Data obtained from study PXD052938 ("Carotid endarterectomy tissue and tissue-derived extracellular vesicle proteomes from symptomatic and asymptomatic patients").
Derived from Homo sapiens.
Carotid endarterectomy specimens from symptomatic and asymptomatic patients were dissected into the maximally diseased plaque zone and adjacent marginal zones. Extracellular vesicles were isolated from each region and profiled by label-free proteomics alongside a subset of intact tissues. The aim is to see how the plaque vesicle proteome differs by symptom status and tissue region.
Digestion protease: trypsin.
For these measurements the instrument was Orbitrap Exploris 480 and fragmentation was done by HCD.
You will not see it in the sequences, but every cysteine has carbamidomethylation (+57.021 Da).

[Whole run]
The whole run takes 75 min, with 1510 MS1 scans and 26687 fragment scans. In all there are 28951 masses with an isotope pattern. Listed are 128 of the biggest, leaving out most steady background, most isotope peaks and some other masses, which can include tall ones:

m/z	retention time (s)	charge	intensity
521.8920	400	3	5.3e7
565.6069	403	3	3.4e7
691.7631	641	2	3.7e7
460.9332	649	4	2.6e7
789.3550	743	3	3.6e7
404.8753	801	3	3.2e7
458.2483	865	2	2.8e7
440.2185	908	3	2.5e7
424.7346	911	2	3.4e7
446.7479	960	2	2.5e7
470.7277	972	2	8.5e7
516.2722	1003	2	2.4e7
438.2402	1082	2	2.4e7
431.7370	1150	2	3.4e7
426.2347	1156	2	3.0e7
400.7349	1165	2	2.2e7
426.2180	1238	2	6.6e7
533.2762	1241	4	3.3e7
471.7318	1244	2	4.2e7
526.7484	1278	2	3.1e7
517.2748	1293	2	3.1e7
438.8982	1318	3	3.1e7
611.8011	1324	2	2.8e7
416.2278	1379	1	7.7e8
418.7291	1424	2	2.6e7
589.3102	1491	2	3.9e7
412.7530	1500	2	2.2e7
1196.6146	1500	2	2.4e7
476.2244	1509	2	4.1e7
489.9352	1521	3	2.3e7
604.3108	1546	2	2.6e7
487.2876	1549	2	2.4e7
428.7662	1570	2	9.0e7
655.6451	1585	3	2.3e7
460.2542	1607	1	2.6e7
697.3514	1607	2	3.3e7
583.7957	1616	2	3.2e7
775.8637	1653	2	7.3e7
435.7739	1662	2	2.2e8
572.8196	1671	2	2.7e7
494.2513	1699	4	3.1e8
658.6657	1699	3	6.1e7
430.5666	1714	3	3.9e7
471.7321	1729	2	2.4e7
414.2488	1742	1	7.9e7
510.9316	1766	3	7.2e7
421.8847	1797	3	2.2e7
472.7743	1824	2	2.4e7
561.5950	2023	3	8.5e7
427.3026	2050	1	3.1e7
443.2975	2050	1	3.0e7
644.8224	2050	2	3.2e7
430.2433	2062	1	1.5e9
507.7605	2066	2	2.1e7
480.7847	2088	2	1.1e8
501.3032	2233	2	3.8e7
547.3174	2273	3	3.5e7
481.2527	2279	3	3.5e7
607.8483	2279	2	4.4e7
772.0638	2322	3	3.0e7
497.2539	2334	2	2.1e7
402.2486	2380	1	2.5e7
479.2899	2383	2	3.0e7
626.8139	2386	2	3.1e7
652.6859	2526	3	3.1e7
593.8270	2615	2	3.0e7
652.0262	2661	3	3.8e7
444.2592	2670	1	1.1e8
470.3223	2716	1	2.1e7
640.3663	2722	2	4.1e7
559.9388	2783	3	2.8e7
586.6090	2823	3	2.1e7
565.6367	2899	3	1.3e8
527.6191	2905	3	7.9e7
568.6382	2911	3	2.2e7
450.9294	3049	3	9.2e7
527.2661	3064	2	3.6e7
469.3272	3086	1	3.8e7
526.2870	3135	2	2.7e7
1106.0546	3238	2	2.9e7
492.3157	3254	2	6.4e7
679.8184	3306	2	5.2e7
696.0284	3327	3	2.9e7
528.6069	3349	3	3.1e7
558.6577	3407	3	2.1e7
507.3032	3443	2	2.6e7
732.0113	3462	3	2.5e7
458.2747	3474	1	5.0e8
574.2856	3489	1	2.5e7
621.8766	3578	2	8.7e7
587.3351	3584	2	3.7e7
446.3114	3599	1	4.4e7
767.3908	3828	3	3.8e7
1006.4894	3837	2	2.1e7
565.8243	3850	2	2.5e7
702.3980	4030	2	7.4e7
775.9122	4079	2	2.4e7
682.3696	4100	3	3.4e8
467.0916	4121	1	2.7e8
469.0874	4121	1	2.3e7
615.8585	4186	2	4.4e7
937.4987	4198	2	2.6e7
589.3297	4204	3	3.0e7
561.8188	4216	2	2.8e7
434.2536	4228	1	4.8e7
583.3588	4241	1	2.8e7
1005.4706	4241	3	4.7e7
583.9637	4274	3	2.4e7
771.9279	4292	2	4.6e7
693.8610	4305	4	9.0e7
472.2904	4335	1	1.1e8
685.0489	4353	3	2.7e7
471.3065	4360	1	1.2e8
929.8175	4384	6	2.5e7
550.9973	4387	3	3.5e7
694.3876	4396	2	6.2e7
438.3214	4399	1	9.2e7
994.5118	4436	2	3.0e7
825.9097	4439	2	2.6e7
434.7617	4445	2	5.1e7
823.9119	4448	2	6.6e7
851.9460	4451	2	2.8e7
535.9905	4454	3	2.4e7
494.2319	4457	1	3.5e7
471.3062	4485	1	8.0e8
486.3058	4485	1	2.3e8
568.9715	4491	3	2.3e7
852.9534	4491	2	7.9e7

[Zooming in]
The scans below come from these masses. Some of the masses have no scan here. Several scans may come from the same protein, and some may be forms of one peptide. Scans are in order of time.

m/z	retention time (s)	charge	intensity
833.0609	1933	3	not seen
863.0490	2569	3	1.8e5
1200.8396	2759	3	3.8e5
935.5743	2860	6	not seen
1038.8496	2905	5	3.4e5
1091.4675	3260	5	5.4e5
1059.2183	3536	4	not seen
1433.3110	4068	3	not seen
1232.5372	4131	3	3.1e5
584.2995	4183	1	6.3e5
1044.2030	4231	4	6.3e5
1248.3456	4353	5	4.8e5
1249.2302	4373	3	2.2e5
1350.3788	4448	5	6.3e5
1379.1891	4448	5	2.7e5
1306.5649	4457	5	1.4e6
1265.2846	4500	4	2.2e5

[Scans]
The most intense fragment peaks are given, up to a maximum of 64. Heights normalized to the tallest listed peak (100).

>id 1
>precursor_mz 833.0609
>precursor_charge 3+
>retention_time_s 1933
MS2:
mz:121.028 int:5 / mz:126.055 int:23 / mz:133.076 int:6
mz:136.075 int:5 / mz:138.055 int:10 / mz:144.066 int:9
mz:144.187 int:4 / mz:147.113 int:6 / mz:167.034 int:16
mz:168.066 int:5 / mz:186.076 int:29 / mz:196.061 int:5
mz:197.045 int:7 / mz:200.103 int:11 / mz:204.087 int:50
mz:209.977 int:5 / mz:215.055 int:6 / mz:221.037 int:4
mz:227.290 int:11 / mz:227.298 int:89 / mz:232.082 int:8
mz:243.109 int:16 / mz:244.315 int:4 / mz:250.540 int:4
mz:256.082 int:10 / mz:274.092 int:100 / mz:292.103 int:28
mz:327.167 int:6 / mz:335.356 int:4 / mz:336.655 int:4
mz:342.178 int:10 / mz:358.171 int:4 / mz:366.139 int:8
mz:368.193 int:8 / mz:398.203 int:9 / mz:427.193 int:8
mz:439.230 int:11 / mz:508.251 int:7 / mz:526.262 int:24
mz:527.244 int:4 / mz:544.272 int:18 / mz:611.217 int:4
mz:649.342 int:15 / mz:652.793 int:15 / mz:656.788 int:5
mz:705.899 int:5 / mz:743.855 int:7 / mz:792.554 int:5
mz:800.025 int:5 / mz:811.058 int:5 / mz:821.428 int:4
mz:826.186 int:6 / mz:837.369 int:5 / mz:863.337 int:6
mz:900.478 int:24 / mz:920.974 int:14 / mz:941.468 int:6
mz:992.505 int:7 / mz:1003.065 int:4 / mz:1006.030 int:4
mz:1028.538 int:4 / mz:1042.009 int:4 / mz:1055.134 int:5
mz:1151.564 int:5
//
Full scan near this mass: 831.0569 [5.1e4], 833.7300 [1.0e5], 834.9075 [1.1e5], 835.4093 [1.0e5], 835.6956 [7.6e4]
Fragment ions: no ion series assigned
Best match: unassigned

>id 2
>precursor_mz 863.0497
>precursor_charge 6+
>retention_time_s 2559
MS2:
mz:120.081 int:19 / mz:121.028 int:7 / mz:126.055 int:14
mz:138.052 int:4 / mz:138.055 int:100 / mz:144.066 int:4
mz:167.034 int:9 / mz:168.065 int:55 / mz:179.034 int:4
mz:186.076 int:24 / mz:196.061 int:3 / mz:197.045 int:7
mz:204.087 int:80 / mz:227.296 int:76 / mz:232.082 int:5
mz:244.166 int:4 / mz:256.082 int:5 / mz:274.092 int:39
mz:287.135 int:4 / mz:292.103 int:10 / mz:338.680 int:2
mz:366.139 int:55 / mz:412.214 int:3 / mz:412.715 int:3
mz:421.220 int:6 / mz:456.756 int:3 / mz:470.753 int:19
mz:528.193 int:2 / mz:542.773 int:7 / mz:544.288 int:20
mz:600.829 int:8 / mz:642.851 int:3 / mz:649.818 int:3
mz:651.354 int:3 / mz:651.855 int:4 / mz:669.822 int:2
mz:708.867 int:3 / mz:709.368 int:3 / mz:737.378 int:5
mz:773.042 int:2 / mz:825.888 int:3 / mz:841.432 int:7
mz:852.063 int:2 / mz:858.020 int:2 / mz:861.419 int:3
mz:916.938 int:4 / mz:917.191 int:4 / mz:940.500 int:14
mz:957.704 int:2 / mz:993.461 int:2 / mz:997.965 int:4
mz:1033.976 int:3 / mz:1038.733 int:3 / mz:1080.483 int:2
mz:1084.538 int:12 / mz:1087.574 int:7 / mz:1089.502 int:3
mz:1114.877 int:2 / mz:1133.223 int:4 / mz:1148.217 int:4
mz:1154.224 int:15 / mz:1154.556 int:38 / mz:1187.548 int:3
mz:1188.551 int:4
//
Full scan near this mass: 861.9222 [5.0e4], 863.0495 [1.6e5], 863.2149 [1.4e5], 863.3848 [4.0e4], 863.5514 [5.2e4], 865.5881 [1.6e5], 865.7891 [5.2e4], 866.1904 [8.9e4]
Fragment ions: no ion series assigned
Best match: unidentified

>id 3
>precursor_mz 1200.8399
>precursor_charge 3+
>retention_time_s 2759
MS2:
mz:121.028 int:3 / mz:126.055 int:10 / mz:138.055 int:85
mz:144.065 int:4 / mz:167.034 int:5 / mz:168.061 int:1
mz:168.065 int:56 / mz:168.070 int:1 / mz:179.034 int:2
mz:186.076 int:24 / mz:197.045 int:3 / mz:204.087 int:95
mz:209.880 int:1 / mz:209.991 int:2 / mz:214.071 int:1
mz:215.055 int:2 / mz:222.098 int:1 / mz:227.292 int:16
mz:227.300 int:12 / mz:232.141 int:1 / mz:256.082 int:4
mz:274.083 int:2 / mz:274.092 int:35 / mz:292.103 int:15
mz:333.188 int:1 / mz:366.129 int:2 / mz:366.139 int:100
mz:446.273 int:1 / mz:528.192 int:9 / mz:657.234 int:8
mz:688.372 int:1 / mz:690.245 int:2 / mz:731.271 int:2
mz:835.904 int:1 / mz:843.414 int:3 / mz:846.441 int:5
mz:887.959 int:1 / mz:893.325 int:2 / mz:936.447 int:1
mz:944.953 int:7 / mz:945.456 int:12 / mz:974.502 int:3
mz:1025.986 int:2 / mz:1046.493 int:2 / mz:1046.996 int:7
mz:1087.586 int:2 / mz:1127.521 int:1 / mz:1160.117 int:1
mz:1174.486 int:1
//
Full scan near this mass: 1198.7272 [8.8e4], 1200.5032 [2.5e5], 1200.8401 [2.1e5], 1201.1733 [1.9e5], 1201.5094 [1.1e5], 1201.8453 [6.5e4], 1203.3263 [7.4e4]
Fragment ions: y2 +GR at 232.141, y3 +T at 333.188, y4 +I at 446.273, y6 +NQ at 688.372, y8 +GT at 846.441, y9 +Q at 974.502, y10 +L at 1087.586, HexNAc fragment oxonium at 138.055, HexNAc fragment oxonium at 144.065, HexNAc-2H2O oxonium at 168.065, HexNAc-H2O oxonium at 186.076, HexNAc oxonium at 204.087, NeuAc-H2O oxonium at 274.092, NeuAc oxonium at 292.103, HexHexNAc oxonium at 366.139, Hex2HexNAc oxonium at 528.192, HexHexNAcNeuAc oxonium at 657.234, Y0²⁺ at 843.414, Y1²⁺ at 944.953, Y2²⁺ at 1046.493, Y3²⁺ at 1127.521, Y1²⁺ isotope at 945.456, Y2²⁺ isotope at 1046.996
Best match: FN(+1913.68)SSYLQGTNQITGR with an M+1 precursor [very likely]
Source protein: Apolipoprotein B-100 (APOB, P04114)

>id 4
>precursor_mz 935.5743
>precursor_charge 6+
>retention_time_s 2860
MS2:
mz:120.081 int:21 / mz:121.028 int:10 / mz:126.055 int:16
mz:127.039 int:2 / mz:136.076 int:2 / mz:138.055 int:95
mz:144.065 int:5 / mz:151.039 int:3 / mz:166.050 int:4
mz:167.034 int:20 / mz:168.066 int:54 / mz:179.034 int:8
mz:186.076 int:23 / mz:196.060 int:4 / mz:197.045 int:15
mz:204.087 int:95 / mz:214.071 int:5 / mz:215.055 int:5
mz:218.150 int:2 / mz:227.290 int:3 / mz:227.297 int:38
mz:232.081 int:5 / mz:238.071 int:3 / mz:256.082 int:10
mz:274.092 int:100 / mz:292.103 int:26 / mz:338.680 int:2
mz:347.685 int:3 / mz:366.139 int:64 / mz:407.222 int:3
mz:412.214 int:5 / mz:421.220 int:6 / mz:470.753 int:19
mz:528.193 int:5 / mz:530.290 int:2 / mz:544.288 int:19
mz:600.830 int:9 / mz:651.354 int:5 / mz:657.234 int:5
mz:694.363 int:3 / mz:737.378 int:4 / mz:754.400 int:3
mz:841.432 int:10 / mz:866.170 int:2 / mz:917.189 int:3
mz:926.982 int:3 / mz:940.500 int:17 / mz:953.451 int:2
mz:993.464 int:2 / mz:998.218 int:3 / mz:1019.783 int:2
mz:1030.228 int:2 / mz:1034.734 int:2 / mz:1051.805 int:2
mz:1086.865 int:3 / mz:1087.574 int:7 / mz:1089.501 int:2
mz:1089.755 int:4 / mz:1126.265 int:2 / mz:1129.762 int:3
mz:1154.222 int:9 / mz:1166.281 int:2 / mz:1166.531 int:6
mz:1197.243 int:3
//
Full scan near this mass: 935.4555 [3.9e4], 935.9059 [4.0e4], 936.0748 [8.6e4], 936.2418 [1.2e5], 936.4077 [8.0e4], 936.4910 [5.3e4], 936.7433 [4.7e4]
Fragment ions: no ion series assigned
Best match: unknown

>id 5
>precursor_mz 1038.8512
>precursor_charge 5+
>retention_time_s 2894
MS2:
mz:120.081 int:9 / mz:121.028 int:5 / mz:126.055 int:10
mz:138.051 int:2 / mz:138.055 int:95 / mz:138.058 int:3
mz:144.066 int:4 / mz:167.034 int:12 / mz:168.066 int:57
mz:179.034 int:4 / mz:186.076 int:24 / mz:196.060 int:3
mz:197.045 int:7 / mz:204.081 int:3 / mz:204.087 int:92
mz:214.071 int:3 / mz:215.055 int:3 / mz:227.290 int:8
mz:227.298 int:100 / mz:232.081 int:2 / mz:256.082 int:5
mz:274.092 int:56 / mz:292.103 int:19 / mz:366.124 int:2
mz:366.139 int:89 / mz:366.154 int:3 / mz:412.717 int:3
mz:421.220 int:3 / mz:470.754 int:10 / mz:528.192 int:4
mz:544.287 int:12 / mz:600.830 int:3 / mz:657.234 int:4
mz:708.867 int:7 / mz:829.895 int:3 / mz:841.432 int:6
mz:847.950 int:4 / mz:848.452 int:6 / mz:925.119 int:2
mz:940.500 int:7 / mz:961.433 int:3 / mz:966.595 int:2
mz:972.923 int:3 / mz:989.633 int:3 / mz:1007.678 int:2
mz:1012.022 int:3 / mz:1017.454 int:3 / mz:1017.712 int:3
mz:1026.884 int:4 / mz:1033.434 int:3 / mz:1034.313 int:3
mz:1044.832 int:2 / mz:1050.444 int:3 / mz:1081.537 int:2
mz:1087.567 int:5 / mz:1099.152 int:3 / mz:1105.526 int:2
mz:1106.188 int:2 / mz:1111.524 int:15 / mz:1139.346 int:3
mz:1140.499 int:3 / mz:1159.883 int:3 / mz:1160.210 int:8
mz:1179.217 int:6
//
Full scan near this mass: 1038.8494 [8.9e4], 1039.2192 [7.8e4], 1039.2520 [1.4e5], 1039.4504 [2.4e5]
Fragment ions: no ion series assigned
Best match: no peptide assigned

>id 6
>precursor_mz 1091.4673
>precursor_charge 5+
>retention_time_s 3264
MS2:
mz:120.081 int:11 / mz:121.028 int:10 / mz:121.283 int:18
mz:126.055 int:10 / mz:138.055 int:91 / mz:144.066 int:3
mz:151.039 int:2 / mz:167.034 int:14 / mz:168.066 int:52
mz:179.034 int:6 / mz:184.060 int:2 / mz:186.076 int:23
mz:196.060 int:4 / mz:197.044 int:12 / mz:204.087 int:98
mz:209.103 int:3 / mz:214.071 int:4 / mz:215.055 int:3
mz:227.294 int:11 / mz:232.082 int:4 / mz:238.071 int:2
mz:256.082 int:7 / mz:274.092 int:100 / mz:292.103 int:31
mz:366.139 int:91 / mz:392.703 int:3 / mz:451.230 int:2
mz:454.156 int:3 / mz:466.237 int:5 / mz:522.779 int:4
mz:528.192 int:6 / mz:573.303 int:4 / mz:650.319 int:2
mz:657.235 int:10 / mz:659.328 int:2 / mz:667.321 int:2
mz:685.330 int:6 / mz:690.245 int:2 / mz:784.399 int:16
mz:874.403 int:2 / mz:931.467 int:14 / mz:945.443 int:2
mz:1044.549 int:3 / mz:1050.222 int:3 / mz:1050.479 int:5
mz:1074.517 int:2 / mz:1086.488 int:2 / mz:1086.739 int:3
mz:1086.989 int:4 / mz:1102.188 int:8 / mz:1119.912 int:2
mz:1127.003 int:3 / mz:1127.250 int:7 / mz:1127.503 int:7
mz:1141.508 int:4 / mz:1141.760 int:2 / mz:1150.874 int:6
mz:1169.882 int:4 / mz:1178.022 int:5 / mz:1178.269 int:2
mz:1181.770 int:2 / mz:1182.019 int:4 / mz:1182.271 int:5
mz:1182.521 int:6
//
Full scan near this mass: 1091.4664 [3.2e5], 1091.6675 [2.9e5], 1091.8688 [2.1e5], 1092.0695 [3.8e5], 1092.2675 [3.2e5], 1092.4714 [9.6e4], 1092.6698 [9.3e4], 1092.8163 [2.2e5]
Fragment ions: b2 +HA at 209.103, b4 +EL at 451.230, b6 +SF at 685.330, b7 +V at 784.399, b7²⁺ at 392.703, b8 +F at 931.467, b8²⁺ at 466.237, b9 +L at 1044.549, b9²⁺ at 522.779, b10²⁺ +T at 573.303, b12²⁺ +DG at 659.328, b6-H2O at 667.321, b12-H2O²⁺ at 650.319, HexNAc fragment oxonium at 138.055, HexNAc fragment oxonium at 144.066, HexNAc-2H2O oxonium at 168.066, HexNAc-H2O oxonium at 186.076, HexNAc oxonium at 204.087, NeuAc-H2O oxonium at 274.092, NeuAc oxonium at 292.103, HexHexNAc oxonium at 366.139, Hex2HexNAc oxonium at 528.192, HexHexNAcNeuAc oxonium at 657.235, Y1³⁺ at 1102.188, Y1+Fuc³⁺ at 1150.874, Y2³⁺ at 1169.882, F immonium at 120.081
Best match: HAELSFVFLTDGVTGN(+2350.83)DSLHESAHSM(+15.99)RK with an M+1 precursor [very likely]
Source protein: Collagen alpha-2(VI) chain (COL6A2, P12110)

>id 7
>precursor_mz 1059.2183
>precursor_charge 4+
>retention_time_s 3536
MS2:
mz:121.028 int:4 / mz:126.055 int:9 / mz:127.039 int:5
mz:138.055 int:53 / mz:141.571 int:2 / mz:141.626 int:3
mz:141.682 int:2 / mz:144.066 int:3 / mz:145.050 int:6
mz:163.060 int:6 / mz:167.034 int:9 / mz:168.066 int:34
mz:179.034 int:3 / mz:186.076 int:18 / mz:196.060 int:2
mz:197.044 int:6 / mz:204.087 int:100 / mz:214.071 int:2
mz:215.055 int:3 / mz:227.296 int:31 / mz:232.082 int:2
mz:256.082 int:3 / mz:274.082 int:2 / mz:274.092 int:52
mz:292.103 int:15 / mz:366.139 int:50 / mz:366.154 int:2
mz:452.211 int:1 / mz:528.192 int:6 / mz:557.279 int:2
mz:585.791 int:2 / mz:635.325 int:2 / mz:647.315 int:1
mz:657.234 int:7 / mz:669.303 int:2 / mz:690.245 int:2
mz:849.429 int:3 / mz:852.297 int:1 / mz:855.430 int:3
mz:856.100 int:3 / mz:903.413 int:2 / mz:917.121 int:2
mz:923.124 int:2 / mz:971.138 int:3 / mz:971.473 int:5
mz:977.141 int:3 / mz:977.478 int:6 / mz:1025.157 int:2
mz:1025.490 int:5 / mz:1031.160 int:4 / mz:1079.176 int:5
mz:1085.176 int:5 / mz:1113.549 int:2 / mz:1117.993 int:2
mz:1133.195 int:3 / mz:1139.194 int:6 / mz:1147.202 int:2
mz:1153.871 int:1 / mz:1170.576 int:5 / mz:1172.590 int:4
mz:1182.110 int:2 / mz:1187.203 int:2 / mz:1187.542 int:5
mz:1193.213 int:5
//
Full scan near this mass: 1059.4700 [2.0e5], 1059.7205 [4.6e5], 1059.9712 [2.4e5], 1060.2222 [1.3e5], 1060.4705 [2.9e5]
Fragment ions: y5 at 669.303, y7 +PH at 903.413, y7²⁺ at 452.211, y9 +PL at 1113.549, y9²⁺ at 557.279, y10 +G at 1170.576, y10²⁺ at 585.791, y11²⁺ +V at 635.325, b6-NH3 at 647.315, HexNAc fragment oxonium at 138.055, HexNAc fragment oxonium at 144.066, HexNAc-2H2O oxonium at 168.066, HexNAc-H2O oxonium at 186.076, HexNAc oxonium at 204.087, NeuAc-H2O oxonium at 274.092, NeuAc oxonium at 292.103, HexHexNAc oxonium at 366.139, Hex2HexNAc oxonium at 528.192, HexHexNAcNeuAc oxonium at 657.234, Y1³⁺ at 855.430, Y2³⁺ at 923.124, Y3³⁺ at 977.141, Y4³⁺ at 1031.160, Y5³⁺ at 1085.176, Y3³⁺ isotope at 977.478
Best match: QPQPN(+1872.65)VSELVVGPLPHPSYM(+15.99)R [very likely]
Source protein: Amine oxidase [copper-containing] 3 (AOC3, Q16853) (or a close relative)

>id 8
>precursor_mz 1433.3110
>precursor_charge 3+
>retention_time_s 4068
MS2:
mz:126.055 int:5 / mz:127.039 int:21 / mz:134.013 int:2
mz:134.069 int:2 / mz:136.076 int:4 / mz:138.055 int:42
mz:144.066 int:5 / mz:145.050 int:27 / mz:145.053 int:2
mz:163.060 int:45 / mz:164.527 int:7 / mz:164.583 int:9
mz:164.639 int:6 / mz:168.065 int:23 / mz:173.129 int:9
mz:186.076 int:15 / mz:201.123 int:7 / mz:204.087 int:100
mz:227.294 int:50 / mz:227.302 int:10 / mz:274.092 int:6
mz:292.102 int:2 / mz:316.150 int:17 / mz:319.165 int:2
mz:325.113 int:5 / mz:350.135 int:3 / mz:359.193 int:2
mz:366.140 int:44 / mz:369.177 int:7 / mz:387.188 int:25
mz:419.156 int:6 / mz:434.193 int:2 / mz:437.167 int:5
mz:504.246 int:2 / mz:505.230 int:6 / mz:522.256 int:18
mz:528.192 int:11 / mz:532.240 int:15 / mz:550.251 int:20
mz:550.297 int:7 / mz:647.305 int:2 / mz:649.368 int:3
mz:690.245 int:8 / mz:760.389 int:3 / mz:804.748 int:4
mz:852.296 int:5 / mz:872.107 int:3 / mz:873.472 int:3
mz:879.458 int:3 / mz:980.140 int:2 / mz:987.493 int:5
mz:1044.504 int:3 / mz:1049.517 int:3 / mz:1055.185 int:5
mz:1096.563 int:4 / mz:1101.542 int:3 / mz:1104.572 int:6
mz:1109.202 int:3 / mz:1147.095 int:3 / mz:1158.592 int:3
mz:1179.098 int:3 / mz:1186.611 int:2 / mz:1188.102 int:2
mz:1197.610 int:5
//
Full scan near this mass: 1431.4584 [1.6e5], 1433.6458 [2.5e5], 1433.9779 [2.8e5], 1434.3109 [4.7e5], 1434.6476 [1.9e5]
Fragment ions: y4 at 550.297, y5 +V at 649.368, y7 +TE at 879.458, b2 +SL at 201.123, b3 +D at 316.150, b4 +A at 387.188, b5 +Y at 550.251, b6 +P at 647.305, b7 +I at 760.389, b8 +L at 873.472, b11 +NQA at 1186.611, b4-H2O at 369.177, b5-H2O at 532.240, a2 at 173.129, a4 at 359.193, a5 at 522.256, HexNAc fragment oxonium at 138.055, HexNAc fragment oxonium at 144.066, HexNAc-2H2O oxonium at 168.065, HexNAc-H2O oxonium at 186.076, HexNAc oxonium at 204.087, HexHexNAc oxonium at 366.140, Hex2HexNAc oxonium at 528.192, Y1³⁺ at 987.493, Y2³⁺ at 1055.185, Y3³⁺ at 1109.202, int DAY at 350.135, int EVQF at 504.246, Y immonium at 136.076
Best match: SLDAYPILNQAQALENHTEVQFQK, glycosylated (about 1541 Da of glycan, composition uncertain) [very likely]
Source protein: Integrin alpha-3 (ITGA3, P26006)

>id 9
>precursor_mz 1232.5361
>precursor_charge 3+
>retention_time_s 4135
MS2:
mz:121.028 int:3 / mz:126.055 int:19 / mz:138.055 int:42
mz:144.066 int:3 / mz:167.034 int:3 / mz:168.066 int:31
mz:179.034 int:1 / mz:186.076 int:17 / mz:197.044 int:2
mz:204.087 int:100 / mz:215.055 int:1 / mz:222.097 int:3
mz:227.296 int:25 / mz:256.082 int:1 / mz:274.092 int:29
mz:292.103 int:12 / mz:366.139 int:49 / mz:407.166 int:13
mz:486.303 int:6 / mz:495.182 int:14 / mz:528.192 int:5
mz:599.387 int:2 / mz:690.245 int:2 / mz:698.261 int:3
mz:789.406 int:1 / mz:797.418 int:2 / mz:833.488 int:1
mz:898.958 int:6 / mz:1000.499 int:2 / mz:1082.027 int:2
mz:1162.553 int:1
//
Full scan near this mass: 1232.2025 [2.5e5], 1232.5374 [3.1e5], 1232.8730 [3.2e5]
Fragment ions: y4 at 486.303, y5 +L at 599.387, y7 +SF at 833.488, HexNAc fragment oxonium at 138.055, HexNAc fragment oxonium at 144.066, HexNAc-2H2O oxonium at 168.066, HexNAc-H2O oxonium at 186.076, HexNAc oxonium at 204.087, HexHexNAc oxonium at 366.139, Hex2HexNAc oxonium at 528.192, Y0²⁺ at 797.418, Y1²⁺ at 898.958, Y2²⁺ at 1000.499, Y4²⁺ at 1162.553
Best match: M(+15.99)IENGSLSFLPTLR, glycosylated (about 2102 Da of glycan, composition uncertain) [very likely]
Source protein: Biglycan (BGN, P21810)

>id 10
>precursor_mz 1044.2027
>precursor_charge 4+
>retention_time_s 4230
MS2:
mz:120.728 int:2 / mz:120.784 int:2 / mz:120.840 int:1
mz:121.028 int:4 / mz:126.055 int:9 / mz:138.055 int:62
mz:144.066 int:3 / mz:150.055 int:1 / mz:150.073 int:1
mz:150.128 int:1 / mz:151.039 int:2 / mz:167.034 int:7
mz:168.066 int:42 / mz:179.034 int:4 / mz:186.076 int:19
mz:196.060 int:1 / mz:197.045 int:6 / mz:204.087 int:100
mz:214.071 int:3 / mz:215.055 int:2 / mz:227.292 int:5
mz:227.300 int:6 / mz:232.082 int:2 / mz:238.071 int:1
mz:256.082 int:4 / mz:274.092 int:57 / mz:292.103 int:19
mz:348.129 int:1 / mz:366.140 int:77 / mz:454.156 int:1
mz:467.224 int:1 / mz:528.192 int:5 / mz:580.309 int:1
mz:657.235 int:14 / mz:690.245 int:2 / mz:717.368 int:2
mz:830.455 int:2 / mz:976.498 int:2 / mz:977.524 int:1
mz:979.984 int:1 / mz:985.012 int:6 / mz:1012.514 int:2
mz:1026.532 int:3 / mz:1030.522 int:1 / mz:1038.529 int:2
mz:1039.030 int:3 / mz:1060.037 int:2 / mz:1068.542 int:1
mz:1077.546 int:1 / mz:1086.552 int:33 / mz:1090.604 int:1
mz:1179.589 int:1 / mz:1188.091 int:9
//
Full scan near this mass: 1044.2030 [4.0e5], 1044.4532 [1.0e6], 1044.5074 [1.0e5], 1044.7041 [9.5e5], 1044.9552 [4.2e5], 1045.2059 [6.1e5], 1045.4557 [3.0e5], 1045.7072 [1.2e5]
Fragment ions: b4 at 467.224, b5 +L at 580.309, b6 +H at 717.368, b7 +L at 830.455, b8 +F at 977.524, b9 +I at 1090.604, HexNAc fragment oxonium at 138.055, HexNAc fragment oxonium at 144.066, HexNAc-2H2O oxonium at 168.066, HexNAc-H2O oxonium at 186.076, HexNAc oxonium at 204.087, NeuAc-H2O oxonium at 274.092, NeuAc oxonium at 292.103, HexHexNAc oxonium at 366.140, Hex2HexNAc oxonium at 528.192, HexHexNAcNeuAc oxonium at 657.235, Y0²⁺ at 985.012, Y1²⁺ at 1086.552, Y2²⁺ at 1188.091
Best match: TIHDLHLFIENIDFN(+2204.77)K [very likely]
Source protein: Apolipoprotein B-100 (APOB, P04114)

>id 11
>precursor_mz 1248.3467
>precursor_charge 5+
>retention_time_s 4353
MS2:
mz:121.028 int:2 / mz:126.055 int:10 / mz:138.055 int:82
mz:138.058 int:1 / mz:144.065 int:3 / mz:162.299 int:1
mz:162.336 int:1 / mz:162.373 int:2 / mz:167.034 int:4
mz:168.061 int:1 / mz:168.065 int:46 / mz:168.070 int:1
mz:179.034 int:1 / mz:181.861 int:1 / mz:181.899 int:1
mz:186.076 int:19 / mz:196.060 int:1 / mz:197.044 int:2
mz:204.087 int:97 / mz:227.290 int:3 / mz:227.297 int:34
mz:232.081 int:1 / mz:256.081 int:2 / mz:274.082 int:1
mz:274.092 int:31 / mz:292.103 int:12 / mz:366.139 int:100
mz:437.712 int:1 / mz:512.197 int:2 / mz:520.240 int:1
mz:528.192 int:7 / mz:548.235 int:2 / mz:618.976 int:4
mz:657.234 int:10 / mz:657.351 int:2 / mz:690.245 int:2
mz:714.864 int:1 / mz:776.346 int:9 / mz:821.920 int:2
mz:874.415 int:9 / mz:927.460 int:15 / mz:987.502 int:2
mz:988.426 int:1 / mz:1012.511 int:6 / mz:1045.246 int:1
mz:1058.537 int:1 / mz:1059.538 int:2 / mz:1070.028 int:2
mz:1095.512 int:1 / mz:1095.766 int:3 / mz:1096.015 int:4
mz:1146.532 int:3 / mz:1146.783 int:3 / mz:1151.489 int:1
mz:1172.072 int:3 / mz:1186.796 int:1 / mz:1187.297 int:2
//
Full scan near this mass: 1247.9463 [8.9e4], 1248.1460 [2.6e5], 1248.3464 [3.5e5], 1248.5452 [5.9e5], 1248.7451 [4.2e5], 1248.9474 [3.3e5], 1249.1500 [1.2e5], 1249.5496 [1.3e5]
Fragment ions: y8 at 874.415, y8²⁺ at 437.712, y9 +L at 987.502, y10 +A at 1058.537, y13²⁺ +AAL at 657.351, y14²⁺ +D at 714.864, y18²⁺ at 927.460, y20²⁺ +GI at 1012.511, y21²⁺ +D at 1070.028, y23²⁺ +GF at 1172.072, b5 at 548.235, b7 +LD at 776.346, b9 +PD at 988.426, b10 +Y at 1151.489, a5 at 520.240, HexNAc fragment oxonium at 138.055, HexNAc fragment oxonium at 144.065, HexNAc-2H2O oxonium at 168.065, HexNAc-H2O oxonium at 186.076, HexNAc oxonium at 204.087, NeuAc-H2O oxonium at 274.092, NeuAc oxonium at 292.103, HexHexNAc oxonium at 366.139, HexHexNAcFuc oxonium at 512.197, Hex2HexNAc oxonium at 528.192, HexHexNAcNeuAc oxonium at 657.234, Y1⁴⁺ at 1095.512, Y3⁴⁺ at 1186.796, y10 isotope at 1059.538, Y1⁴⁺ isotope at 1095.766, Y1⁴⁺ 2nd isotope at 1096.015
Best match: FEDGVLDPDYPRN(+2059.73)ISDGFDGIPDNVDAALALPAHSYSGR with an M+2 precursor [very likely]
Source protein: Vitronectin (VTN, P04004)

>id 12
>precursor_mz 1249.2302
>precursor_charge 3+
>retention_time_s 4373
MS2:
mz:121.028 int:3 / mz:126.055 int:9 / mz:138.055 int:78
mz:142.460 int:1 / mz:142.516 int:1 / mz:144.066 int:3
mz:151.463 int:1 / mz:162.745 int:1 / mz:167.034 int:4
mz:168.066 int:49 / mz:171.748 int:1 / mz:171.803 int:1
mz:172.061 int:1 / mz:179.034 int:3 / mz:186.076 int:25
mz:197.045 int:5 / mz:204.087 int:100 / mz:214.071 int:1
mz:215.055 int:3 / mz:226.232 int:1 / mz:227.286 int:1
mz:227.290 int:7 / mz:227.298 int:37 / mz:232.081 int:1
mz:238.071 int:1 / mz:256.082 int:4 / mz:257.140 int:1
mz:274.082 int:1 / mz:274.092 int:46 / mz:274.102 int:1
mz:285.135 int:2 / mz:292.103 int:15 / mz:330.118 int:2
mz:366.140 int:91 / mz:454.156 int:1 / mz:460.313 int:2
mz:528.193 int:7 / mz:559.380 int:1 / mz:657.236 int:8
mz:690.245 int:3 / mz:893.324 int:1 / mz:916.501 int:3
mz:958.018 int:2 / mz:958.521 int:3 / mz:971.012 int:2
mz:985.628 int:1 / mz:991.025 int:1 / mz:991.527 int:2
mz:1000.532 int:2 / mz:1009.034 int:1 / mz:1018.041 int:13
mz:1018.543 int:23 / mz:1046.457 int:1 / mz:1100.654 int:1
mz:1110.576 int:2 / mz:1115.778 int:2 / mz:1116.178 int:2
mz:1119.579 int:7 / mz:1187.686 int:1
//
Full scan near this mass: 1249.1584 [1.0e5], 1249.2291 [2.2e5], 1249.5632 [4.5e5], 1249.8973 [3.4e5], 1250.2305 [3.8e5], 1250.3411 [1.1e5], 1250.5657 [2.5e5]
Fragment ions: y4 at 460.313, y5 +V at 559.380, y9 at 985.628, y10 +D at 1100.654, y11 +S at 1187.686, b2 +HF at 285.135, a2 at 257.140, HexNAc fragment oxonium at 138.055, HexNAc fragment oxonium at 144.066, HexNAc-2H2O oxonium at 168.066, HexNAc-H2O oxonium at 186.076, HexNAc oxonium at 204.087, NeuAc-H2O oxonium at 274.092, NeuAc oxonium at 292.103, HexHexNAc oxonium at 366.140, Hex2HexNAc oxonium at 528.193, HexHexNAcNeuAc oxonium at 657.236, Y0²⁺ at 916.501, Y1²⁺ at 1018.041, Y2²⁺ at 1119.579, Y1²⁺ isotope at 1018.543
Best match: HFFN(+1913.68)VSDELALVTIVK [very likely]
Source protein: Integrin alpha-1 (ITGA1, P56199)

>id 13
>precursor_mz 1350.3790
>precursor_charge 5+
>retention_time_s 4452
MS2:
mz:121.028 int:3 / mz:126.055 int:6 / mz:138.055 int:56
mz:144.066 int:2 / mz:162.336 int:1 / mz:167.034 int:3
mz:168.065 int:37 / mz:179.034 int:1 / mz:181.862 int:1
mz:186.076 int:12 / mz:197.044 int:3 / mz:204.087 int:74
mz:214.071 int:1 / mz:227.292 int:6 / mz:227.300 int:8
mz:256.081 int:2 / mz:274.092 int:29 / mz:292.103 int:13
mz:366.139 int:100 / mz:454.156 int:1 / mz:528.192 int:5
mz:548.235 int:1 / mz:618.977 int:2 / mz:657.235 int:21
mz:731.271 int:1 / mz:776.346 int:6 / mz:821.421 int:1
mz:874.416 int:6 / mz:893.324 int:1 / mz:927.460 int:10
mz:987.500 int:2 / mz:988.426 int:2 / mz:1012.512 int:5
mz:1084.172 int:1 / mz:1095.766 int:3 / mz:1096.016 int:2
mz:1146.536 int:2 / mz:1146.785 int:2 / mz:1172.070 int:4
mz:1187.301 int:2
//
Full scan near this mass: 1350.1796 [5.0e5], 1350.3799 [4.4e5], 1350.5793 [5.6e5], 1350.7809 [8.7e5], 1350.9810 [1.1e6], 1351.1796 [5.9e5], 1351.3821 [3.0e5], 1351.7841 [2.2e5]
Fragment ions: no ion series assigned
Best match: no reliable match

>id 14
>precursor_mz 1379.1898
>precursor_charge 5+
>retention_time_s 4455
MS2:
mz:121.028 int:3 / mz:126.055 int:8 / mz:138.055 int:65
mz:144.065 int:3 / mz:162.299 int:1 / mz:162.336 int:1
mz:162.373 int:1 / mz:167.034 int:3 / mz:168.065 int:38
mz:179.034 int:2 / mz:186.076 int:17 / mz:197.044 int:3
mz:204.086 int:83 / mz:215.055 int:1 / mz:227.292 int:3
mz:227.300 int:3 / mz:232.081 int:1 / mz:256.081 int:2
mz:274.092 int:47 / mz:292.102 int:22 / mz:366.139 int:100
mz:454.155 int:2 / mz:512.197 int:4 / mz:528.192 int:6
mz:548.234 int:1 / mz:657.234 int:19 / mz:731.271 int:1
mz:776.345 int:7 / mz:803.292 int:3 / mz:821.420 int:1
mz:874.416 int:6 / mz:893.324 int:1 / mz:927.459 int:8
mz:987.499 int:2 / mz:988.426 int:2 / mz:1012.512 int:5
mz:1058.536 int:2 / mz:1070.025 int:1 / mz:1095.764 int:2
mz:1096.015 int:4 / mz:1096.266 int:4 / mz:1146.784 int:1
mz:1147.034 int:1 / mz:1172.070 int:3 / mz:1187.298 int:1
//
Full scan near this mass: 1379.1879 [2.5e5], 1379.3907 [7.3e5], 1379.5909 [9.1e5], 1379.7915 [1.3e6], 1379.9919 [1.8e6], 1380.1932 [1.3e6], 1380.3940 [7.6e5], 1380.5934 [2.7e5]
Fragment ions: no ion series assigned
Best match: unassigned

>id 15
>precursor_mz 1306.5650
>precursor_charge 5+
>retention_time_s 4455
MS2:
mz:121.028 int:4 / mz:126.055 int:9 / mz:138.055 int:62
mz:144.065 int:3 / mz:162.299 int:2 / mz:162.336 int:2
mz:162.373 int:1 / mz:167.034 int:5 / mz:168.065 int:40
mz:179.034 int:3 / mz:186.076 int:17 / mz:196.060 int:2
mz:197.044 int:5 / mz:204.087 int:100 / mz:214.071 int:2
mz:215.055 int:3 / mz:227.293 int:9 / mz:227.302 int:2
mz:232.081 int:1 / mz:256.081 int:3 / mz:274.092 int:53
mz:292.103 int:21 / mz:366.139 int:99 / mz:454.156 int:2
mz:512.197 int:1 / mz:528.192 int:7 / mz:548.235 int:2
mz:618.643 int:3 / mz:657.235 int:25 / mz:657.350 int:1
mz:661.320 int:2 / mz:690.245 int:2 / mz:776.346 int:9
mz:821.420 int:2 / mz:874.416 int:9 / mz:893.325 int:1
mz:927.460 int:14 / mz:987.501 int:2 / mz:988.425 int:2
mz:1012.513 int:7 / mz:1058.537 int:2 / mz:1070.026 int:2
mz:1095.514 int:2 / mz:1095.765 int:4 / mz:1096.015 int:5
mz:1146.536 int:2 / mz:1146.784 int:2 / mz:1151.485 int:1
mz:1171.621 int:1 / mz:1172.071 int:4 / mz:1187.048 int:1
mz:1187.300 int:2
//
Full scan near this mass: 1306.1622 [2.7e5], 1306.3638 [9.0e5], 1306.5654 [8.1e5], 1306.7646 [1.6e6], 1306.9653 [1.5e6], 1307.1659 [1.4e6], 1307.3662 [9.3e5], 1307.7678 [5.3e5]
Fragment ions: no ion series assigned
Best match: not identified

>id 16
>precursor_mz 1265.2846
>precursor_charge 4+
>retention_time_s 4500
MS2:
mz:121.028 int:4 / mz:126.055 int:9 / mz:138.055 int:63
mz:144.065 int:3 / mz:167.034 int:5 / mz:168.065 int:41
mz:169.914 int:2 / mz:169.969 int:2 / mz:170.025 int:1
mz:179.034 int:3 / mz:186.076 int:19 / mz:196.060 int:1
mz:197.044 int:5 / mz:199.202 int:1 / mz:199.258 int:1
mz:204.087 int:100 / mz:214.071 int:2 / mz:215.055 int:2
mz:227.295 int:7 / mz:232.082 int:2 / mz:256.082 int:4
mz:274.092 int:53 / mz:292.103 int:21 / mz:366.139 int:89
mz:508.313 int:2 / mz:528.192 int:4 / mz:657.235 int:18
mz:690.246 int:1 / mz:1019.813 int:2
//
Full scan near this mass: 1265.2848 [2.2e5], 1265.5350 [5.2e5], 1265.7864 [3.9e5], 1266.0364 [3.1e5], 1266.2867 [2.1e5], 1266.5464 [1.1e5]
Fragment ions: no ion series assigned
Best match: no confident match

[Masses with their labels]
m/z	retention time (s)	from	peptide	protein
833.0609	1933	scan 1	unknown	-
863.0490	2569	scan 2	unknown	-
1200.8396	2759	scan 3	FN(+1913.68)SSYLQGTNQITGR with an M+1 precursor	APOB
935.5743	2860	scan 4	unknown	-
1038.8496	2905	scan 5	unknown	-
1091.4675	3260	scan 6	HAELSFVFLTDGVTGN(+2350.83)DSLHESAHSM(+15.99)RK with an M+1 precursor	COL6A2
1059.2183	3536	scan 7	QPQPN(+1872.65)VSELVVGPLPHPSYM(+15.99)R	AOC3 (or a close relative)
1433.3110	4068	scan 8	SLDAYPILNQAQALENHTEVQFQK plus an N-glycan near 1541 Da; its composition is open	ITGA3
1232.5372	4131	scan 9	M(+15.99)IENGSLSFLPTLR carrying about 2102 Da of N-glycan of unsettled composition	BGN
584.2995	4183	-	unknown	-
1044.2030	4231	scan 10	TIHDLHLFIENIDFN(+2204.77)K	APOB
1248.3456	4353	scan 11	FEDGVLDPDYPRN(+2059.73)ISDGFDGIPDNVDAALALPAHSYSGR with an M+2 precursor	VTN
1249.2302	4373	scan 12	HFFN(+1913.68)VSDELALVTIVK	ITGA1
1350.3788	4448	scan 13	unknown	-
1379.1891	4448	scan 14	unknown	-
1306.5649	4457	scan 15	unknown	-
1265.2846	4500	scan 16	unknown	-

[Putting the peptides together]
- Scans 3 and 10: 2 peptides of Apolipoprotein B-100 (APOB, P04114). These scans cover residues 1522-1536 and 2225-2240 of its 4563 residues.